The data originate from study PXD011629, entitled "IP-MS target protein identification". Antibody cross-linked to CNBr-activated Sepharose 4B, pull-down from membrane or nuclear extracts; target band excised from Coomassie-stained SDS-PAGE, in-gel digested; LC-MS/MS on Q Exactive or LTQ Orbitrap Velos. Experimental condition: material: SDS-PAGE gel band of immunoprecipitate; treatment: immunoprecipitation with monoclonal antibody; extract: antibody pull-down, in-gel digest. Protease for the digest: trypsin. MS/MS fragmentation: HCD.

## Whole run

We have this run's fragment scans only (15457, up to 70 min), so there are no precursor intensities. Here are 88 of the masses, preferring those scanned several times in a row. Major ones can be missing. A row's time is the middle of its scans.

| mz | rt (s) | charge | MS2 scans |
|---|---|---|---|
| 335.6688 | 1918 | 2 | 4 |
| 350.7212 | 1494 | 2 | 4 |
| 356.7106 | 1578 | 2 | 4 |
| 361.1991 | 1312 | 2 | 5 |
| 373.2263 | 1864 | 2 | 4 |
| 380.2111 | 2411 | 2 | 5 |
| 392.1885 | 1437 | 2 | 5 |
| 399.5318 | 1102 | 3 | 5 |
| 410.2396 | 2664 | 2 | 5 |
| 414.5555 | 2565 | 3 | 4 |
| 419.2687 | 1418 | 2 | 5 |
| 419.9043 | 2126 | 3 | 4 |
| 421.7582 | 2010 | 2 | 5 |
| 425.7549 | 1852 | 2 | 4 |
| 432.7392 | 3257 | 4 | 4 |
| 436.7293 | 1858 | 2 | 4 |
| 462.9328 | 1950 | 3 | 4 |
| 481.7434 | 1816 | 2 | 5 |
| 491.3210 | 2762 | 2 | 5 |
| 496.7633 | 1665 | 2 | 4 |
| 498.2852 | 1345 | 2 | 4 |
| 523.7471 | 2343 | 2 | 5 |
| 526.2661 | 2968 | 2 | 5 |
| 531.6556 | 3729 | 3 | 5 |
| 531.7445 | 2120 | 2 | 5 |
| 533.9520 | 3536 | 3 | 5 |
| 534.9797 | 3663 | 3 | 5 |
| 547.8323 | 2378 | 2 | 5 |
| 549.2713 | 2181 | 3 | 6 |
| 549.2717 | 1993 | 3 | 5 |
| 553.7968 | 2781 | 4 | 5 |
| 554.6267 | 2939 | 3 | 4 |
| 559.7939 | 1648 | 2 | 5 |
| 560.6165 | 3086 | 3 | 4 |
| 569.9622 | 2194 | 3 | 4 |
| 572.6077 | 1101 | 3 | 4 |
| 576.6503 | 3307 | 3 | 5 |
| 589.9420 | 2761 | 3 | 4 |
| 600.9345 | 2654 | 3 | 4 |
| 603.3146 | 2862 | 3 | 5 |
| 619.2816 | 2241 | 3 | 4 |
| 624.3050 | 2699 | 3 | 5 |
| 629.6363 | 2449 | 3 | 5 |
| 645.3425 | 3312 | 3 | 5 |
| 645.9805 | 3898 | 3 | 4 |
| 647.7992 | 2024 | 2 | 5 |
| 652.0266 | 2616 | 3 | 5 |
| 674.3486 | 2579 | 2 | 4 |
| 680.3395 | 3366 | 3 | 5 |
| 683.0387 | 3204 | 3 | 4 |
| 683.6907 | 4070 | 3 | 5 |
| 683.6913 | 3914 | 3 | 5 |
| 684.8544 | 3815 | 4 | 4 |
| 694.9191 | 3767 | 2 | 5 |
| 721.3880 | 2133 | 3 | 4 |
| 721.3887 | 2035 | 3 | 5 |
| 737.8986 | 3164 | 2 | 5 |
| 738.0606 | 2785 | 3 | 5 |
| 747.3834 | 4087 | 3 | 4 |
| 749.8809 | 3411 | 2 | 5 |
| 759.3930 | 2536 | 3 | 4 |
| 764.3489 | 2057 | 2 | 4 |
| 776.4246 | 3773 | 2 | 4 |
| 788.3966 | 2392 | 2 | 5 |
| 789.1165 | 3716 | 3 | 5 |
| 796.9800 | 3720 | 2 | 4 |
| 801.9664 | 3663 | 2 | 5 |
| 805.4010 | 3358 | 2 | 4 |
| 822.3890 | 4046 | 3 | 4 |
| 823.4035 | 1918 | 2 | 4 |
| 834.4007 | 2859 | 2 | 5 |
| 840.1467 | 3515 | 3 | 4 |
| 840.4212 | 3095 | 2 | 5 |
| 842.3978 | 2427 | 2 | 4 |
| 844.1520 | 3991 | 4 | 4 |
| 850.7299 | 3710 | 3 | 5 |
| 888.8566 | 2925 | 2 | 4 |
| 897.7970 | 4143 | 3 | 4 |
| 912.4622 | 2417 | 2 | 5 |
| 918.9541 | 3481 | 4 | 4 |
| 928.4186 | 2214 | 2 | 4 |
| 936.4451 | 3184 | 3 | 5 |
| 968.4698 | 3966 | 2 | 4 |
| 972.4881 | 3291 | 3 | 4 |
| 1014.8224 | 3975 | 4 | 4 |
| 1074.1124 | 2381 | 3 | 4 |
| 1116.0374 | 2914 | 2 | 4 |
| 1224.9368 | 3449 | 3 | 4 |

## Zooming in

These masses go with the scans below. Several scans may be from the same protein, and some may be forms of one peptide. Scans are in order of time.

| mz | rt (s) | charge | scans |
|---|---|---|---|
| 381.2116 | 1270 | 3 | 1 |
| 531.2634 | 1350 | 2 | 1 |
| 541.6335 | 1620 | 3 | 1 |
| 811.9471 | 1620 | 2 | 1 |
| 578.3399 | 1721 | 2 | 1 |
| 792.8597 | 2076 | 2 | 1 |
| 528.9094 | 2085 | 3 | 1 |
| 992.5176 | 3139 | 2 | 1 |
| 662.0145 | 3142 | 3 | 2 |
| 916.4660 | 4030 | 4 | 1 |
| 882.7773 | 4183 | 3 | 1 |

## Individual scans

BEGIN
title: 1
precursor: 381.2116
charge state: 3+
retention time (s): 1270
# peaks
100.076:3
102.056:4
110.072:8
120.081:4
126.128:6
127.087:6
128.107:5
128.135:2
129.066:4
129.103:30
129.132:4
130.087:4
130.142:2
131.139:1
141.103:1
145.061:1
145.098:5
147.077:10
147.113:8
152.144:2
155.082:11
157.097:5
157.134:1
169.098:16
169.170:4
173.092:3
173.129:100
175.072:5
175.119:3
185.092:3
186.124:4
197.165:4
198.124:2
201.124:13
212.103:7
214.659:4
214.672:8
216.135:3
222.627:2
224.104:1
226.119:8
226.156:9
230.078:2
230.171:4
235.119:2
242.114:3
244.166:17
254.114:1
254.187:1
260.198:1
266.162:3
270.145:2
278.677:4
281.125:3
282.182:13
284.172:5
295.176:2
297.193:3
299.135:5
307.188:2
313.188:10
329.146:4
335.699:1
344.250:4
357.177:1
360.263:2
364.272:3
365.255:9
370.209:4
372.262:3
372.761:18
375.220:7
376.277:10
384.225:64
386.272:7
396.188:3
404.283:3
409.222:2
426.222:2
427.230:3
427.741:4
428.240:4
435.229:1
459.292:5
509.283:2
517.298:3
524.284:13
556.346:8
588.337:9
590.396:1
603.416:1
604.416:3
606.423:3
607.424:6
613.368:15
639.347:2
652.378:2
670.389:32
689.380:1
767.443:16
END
Possible identities: {"SLSSPGGPSKPK": "99%"}
Source protein: Tether containing UBX domain for GLUT4 (ASPSCR1, Q9BZE9, Homo sapiens)
Ions assigned: a(2) 173.13; y(8)^2 384.23; y(7) 670.39; y(1)-H2O 129.10; y(2) 244.17; y(8) 767.44; y(6) 613.37; int. PGGPSK 524.28; b(2) 201.12; int. PG 155.08; int. PSK 313.19; int. SS-CO 147.08; y(2)-H2O 226.16; y(1) 147.11; y(5) 556.35; int. PGG 212.10; y(8)-H2O^2 375.22; int. PG-CO 127.09; int. SS 175.07; int. SPGG 299.14; y(4) 459.29; int. SP-CO 157.10; y(1)-NH3 130.09; y(5)^2 278.68; int. SSPG 329.15; int. GPSK 370.21; y(9)^2 427.74; int. SP 185.09; int. PGGPS 396.19; int. SPG 242.11; y(3) 372.26; int. SK 216.14; y(7)-H2O 652.38; int. PSK-H2O 295.18; y(6)^2 307.19; b(3)-H2O 270.15; int. SK-H2O 198.12; b(4)-H2O 357.18; y(7)^2 335.70; int. SPG-H2O 224.10

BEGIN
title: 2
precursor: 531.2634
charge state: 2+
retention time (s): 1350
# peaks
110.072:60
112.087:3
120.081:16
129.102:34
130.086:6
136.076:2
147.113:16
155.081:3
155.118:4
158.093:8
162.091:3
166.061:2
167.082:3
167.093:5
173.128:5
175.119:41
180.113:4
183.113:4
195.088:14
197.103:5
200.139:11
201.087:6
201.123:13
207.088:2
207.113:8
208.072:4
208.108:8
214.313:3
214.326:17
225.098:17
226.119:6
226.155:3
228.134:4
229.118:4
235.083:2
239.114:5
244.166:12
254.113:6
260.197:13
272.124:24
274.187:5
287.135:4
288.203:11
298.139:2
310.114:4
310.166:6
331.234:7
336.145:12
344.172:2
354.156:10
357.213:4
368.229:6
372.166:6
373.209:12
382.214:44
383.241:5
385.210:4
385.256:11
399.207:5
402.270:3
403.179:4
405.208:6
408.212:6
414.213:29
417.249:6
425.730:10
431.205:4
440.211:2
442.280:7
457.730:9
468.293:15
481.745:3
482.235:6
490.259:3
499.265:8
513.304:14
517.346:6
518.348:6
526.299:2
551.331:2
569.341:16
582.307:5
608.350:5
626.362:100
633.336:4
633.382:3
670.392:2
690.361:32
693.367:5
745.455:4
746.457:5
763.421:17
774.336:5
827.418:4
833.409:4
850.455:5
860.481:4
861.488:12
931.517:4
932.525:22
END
Possible identities: {"FSHGTM[+15.9949]PLR": "99%"}
Source protein: Very-long-chain enoyl-CoA reductase (TECR, Q9NZ01, Homo sapiens)
Ions assigned: y(6)-CH4SO 626.36; imm. H 110.07; y(7)-CH4SO^2 382.21; y(1) 175.12; y(6) 690.36; y(7)^2 414.21; y(7)-CH4SO 763.42; y(5)-CH4SO 569.34; imm. F 120.08; y(4)-CH4SO 468.29; y(2) 288.20; y(3) 385.26; b(3)-H2O 354.16; y(8)-CH4SO^2 425.73; y(8)^2 457.73; precursor-CH4SO^2 499.27; a(2) 207.11; y(1)-NH3 158.09; y(7)-H2O^2 405.21; b(3) 372.17; y(3)-NH3 368.23; y(8)-CH4SO 850.46; y(5) 633.34; y(7) 827.42; imm. R-NH3 112.09; a(3) 344.17
Probable second peptide in the scan: KADIDLTKR (2+, m/z 530.31): b(2) 200.14; y(4) 517.35; y(6) 745.46; y(7) 860.48; y(8) 931.52

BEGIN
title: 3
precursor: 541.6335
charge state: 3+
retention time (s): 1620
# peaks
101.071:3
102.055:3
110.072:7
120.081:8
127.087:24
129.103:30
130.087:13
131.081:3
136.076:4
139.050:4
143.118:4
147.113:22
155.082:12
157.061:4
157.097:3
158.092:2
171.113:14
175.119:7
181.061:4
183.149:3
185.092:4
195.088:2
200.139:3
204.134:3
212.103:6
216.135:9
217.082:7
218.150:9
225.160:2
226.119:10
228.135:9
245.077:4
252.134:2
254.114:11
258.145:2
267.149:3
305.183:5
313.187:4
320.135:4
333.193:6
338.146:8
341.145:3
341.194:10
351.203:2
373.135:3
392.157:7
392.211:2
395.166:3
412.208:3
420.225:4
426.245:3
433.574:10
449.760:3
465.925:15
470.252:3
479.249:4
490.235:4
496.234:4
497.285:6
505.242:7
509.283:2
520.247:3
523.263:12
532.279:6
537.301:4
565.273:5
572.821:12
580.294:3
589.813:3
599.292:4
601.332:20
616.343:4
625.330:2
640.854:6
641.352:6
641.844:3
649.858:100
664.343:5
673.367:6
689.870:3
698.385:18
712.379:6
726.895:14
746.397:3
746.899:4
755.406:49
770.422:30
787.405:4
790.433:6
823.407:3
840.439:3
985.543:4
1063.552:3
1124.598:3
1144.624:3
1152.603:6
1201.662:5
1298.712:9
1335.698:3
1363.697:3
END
Possible identities: {"LGGPPGPTRPLTSSSAK": "99%"}
Source protein: Tether containing UBX domain for GLUT4 (ASPSCR1, Q9BZE9, Homo sapiens)
Ions assigned: y(13)^2 649.86; y(16)^2 755.41; y(1)-H2O 129.10; int. GP-CO 127.09; y(1) 147.11; y(12)^2 601.33; y(14)^2 698.39; y(14)^3 465.93; y(15)^2 726.90; b(2) 171.11; y(1)-NH3 130.09; int. GP 155.08; y(13) 1298.71; b(3) 228.14; y(2) 218.15; y(13)-H2O^2 iso1 641.35; y(13)-H2O^2 640.85; y(8) 790.43; int. GGP 212.10; y(12) 1201.66; y(3) 305.18; b(13)^2 616.34; y(16)-NH3^2 746.90; a(2) 143.12; y(5) 479.25; y(14)-NH3^2 689.87; y(11) 1144.62; y(6) 580.29; a(3) 200.14; y(16)-H2O^2 746.40; int. GPP 252.13; y(4) 392.21; int. PGPTR 509.28

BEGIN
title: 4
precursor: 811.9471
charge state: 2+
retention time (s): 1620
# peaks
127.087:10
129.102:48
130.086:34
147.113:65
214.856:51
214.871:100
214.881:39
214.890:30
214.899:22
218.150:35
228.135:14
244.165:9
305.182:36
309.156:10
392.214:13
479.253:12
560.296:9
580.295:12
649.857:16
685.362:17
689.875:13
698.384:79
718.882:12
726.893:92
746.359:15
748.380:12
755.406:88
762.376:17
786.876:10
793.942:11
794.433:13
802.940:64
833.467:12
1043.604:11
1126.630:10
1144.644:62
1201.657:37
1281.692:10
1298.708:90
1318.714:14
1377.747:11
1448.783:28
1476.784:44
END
The same neutral mass as scan 3, at another charge and at about the same time. Recurring here: that scan's y(4), y(6), y(12), y(13), y(13)^2, y(14)^2, y(15)^2 and y(16)^2.
Possible identities: {"LGGPPGPTRPLTSSSAK": "99%"}
Source protein: Tether containing UBX domain for GLUT4 (ASPSCR1, Q9BZE9, Homo sapiens)
Ions assigned: y(15)^2 726.89; y(13) 1298.71; y(16)^2 755.41; y(14)^2 698.38; y(1) 147.11; precursor-H2O^2 802.94; b(12) 1144.64; y(1)-H2O 129.10; b(16) 1476.78; y(12) 1201.66; y(3) 305.18; y(2) 218.15; y(1)-NH3 130.09; a(16) 1448.78; y(13)^2 649.86; b(14) 1318.71; b(3) 228.14; y(14)-NH3^2 689.88; y(4) 392.21; b(9) 833.47; y(6) 580.30; b(11) 1043.60; y(14)-H2O 1377.75; int. GGPP 309.16; y(13)-NH3 1281.69; b(12)-H2O 1126.63

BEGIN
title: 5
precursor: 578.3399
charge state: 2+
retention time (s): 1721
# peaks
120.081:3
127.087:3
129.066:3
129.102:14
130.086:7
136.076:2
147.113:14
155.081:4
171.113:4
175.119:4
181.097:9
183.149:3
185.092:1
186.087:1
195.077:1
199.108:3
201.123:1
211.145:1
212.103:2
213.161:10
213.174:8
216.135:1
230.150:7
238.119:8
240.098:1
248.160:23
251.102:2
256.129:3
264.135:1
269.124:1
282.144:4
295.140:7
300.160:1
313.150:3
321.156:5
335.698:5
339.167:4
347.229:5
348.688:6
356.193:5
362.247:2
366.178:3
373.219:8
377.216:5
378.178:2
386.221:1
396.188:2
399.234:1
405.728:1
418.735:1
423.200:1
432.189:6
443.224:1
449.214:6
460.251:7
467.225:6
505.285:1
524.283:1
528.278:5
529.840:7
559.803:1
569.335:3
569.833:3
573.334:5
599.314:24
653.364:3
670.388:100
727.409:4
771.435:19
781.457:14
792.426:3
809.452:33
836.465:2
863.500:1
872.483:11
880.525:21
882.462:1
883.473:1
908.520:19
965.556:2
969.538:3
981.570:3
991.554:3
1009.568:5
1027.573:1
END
Possible identities: {"RLEEAPLVTK": "99%"}
Source protein: Tether containing UBX domain for GLUT4 (ASPSCR1, Q9BZE9, Homo sapiens)
Ions assigned: b(7) 809.45; b(5) 599.31; y(2) 248.16; a(8) 880.53; b(8) 908.52; y(1)-H2O 129.10; a(7) 781.46; y(1) 147.11; y(1)-NH3 130.09; y(2)-H2O 230.15; b(6)^2 348.69; b(9) 1009.57; y(3) 347.23; b(4) 528.28; b(9)-H2O 991.55; y(9)-H2O 981.57; precursor-H2O^2 iso1 569.83; b(7)-NH3 792.43; precursor-H2O^2 569.34; b(9)^2 505.29; b(3) 399.23; b(5)^2 300.16
Probable second peptide in the scan: AGGPTTPLSPTR (2+, m/z 577.81): b(2) 129.07; y(1) 175.12; b(3) 186.09; y(3) 373.22; y(4) 460.25; y(5) 573.33; y(6) 670.39; y(7) 771.44; y(8) 872.48; y(9) 969.54

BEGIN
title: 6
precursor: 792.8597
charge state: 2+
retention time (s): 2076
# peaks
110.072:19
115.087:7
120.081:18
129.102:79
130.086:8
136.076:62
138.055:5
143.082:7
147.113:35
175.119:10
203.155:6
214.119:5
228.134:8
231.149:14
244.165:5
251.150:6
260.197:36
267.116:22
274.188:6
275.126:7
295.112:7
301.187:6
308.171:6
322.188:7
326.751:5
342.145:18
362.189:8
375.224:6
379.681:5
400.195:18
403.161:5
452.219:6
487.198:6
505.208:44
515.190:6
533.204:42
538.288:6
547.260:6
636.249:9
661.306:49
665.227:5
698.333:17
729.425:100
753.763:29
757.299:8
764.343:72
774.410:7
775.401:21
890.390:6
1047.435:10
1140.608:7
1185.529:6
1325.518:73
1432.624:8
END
Possible identities: {"RQDFNPC[+57.0215]EYDLK": "99%"}
Source protein: Tether containing UBX domain for GLUT4 (ASPSCR1, Q9BZE9, Homo sapiens)
Ions assigned: y(1)-H2O 129.10; b(10) 1325.52; imm. Y 136.08; b(5) 661.31; int. QDFN 505.21; y(2) 260.20; y(1) 147.11; b(3) 400.20; imm. F 120.08; b(8) 1047.44; y(1)-NH3 130.09; b(4) 547.26; y(4) 538.29; y(9) 1185.53; y(3) 375.22; int. PC[+57.0215]EYD 665.23; b(6)^2 379.68

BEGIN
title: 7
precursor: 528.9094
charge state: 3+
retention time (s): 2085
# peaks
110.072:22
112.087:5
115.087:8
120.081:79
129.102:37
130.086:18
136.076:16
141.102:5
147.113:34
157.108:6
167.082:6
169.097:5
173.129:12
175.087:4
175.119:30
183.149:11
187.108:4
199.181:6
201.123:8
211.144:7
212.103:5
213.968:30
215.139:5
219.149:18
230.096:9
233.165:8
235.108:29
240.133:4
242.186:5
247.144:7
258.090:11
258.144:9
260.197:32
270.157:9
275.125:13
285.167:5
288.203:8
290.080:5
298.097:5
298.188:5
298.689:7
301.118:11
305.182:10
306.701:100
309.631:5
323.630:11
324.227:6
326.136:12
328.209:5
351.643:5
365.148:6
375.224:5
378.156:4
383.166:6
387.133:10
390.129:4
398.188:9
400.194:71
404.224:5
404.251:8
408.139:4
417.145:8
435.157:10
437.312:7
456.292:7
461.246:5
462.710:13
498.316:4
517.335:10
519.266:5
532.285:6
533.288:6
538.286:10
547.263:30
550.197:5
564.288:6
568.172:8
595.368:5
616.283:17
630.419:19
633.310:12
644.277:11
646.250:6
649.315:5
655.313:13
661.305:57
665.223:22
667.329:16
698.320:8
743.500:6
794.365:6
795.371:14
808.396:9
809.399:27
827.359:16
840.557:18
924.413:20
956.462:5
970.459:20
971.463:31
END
Same neutral mass as scan 6, in a different charge state and at about the same time. Recurring here: that scan's b(3), b(4), b(5), y(1), y(2), y(3) and y(4).
Possible identities: {"RQDFNPC[+57.0215]EYDLK": "99%"}
Source protein: Tether containing UBX domain for GLUT4 (ASPSCR1, Q9BZE9, Homo sapiens)
Ions assigned: imm. F 120.08; b(3) 400.19; b(5) 661.31; y(1)-H2O 129.10; y(1) 147.11; y(2) 260.20; b(4) 547.26; int. PC[+57.0215]EYD 665.22; y(7) 924.41; y(1)-NH3 130.09; imm. Y 136.08; y(6) 827.36; y(5) 667.33; y(7)^2 462.71; a(5) 633.31; b(5)-NH3 644.28; int. PC[+57.0215]E 387.13; y(4) 538.29; int. C[+57.0215]EYD 568.17; b(3)-NH3 383.17; y(5)-H2O 649.32; b(2) 285.17; y(2)-H2O 242.19; imm. R-NH3 112.09; a(4) 519.27; y(3) 375.22; int. PC[+57.0215]EY 550.20; int. EYD-H2O 390.13; int. EYD 408.14

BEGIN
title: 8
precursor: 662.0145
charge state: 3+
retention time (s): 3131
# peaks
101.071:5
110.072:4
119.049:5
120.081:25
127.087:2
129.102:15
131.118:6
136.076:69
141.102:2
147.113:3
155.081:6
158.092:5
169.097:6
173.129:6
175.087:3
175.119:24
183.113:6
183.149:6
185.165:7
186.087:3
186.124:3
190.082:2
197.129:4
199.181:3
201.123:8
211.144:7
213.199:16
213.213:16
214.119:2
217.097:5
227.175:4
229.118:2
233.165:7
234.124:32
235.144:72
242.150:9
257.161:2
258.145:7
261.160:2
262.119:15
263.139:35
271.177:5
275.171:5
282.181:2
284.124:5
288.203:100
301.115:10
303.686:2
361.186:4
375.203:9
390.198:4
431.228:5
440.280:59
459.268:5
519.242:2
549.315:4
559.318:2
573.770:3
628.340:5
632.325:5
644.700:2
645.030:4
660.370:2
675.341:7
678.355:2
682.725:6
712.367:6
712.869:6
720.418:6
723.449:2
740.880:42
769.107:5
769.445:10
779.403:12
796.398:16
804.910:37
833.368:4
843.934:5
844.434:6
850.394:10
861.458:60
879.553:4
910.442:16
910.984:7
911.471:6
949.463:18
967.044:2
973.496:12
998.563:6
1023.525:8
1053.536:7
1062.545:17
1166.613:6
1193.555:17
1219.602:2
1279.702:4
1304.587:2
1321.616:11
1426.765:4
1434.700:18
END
Possible identities: {"YVLQGFFRPSETVGDLR": "99%"}
Source protein: Tether containing UBX domain for GLUT4 (ASPSCR1, Q9BZE9, Homo sapiens)
Ions assigned: y(2) 288.20; a(2) 235.14; imm. Y 136.08; y(15)^2 861.46; y(13)^2 740.88; y(14)^2 804.91; b(2) 263.14; imm. F 120.08; y(1) 175.12; y(14)-NH3^2 796.40; y(9) 973.50; int. LQ 242.15; int. TV 201.12; int. TVG 258.15; y(16)^2 910.98; y(12)^2 iso1 712.87; int. TV-CO 173.13; int. TV-H2O 183.11; y(12)^2 712.37; y(2)-NH3 271.18; imm. Q 101.07; y(1)-NH3 158.09; int. QG 186.09; y(6) 660.37; y(5) 559.32; int. DL 229.12

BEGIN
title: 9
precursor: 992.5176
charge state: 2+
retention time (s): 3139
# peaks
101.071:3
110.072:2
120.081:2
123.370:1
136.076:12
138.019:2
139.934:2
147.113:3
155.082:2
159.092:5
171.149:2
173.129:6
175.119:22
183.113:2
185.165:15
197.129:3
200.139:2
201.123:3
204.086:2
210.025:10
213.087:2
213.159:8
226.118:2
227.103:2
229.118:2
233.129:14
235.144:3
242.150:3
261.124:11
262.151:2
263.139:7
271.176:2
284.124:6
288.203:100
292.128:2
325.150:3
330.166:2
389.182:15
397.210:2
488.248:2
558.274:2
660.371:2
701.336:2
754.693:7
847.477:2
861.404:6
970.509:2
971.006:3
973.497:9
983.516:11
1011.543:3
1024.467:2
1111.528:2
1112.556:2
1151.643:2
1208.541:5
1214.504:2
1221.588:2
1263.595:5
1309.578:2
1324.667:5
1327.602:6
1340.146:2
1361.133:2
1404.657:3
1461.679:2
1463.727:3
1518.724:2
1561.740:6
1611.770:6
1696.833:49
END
Same neutral mass as scan 8, at another charge and at about the same time. The peaks in common include that scan's b(2), y(1), y(2), y(6) and y(9).
Possible identities: {"YVLQGFFRPSETVGDLR": "90%"}
Source protein: Tether containing UBX domain for GLUT4 (ASPSCR1, Q9BZE9, Homo sapiens)
Ions assigned: y(2) 288.20; b(15) 1696.83; y(1) 175.12; int. VL-CO 185.17; imm. Y 136.08; precursor-H2O^2 983.52; y(9) 973.50; int. VL 213.16; b(2) 263.14; int. TV-CO 173.13; b(11) 1324.67; int. TV 201.12; a(2) 235.14; y(13)-NH3 1463.73; imm. Q 101.07; int. LQ 242.15; b(8) 1011.54; y(6) 660.37; y(2)-NH3 271.18; imm. F 120.08; int. ETV 330.17; int. DL 229.12; int. TV-H2O 183.11

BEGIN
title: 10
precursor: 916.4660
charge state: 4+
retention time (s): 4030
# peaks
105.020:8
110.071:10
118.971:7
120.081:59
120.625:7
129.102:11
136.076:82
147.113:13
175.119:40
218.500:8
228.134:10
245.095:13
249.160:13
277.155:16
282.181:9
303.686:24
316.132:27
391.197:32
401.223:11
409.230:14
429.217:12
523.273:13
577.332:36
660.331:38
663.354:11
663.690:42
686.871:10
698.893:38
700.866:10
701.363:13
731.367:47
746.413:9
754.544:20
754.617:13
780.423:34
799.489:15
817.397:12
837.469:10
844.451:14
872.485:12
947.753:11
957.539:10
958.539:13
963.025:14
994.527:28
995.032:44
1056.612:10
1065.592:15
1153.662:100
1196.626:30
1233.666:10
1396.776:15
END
Possible identities: {"LYNLDVFQYELYNPM[+15.9949]ALYGSVPVLLAHNPHR": "99%"}
Source protein: Neutral alpha-glucosidase AB (GANAB, Q14697, Homo sapiens)
Ions assigned: y(10) 1153.66; imm. Y 136.08; imm. F 120.08; y(6) 731.37; y(18)^2 iso1 995.03; y(1) 175.12; y(5) 660.33; y(13)^2 698.89; y(10)^2 577.33; y(14)^2 780.42; b(3) 391.20; y(18)^2 994.53; int. PM[+15.9949]A 316.13; b(2) 277.16; y(13) 1396.78; y(3) 409.23; y(7) 844.45; y(19)^3 701.36; y(4) 523.27; y(8) iso1 958.54; int. PM[+15.9949] 245.10; a(2) 249.16; y(16)^2 872.49; int. PM[+15.9949]AL 429.22; y(18)^3 663.35; y(8) 957.54; int. NL 228.13; imm. H 110.07; y(9) 1056.61

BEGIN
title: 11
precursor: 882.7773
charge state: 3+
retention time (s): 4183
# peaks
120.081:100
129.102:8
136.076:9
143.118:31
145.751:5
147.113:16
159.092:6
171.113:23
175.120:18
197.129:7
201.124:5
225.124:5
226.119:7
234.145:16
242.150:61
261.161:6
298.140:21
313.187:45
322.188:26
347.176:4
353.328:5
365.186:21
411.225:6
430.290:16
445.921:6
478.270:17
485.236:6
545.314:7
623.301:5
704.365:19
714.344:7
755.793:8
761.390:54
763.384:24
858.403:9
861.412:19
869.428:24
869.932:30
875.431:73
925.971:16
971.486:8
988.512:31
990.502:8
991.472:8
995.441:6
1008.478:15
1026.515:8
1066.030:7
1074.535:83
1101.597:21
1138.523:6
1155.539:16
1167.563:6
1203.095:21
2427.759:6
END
Possible identities: {"LQAWPAELPDEFFELTVDDVRR": "90%"}
Source protein: Tether containing UBX domain for GLUT4 (ASPSCR1, Q9BZE9, Homo sapiens)
Ions assigned: imm. F 120.08; y(18)^2 1074.54; b(2) 242.15; b(3) 313.19; y(14)^2 iso1 869.93; y(12)^2 763.38; y(14)^2 869.43; y(20)^2 1203.10; int. PAE 298.14; y(1) 175.12; y(8)-H2O^2 478.27; y(15)^2 925.97; y(3) 430.29; y(4) 545.31; y(18)-NH3^2 1066.03; imm. W 159.09; int. PAEL 411.23; int. TV 201.12; b(2)-NH3 225.12; int. PAELPD 623.30

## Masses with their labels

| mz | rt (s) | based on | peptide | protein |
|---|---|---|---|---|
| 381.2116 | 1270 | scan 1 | SLSSPGGPSKPK | ASPSCR1 |
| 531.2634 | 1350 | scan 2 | FSHGTM[+15.9949]PLR | TECR |
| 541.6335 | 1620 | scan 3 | LGGPPGPTRPLTSSSAK | ASPSCR1 |
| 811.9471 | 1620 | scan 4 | LGGPPGPTRPLTSSSAK | ASPSCR1 |
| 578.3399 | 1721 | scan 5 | RLEEAPLVTK | ASPSCR1 |
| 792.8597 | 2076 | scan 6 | RQDFNPC[+57.0215]EYDLK | ASPSCR1 |
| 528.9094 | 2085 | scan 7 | RQDFNPC[+57.0215]EYDLK | ASPSCR1 |
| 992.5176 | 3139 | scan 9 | YVLQGFFRPSETVGDLR | ASPSCR1 |
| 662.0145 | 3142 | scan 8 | YVLQGFFRPSETVGDLR | ASPSCR1 |
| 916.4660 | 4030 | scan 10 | LYNLDVFQYELYNPM[+15.9949]ALYGSVPVLLAHNPHR | GANAB |
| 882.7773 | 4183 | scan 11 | LQAWPAELPDEFFELTVDDVRR | ASPSCR1 |

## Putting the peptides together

- Scans 1, 3, 4, 5, 6, 7, 8, 9 and 11: 6 peptides of Tether containing UBX domain for GLUT4 (ASPSCR1, Q9BZE9, Homo sapiens). These scans cover residues 42-53, 252-268, 272-283, 333-354, 365-374 and 401-417 of its 553 residues.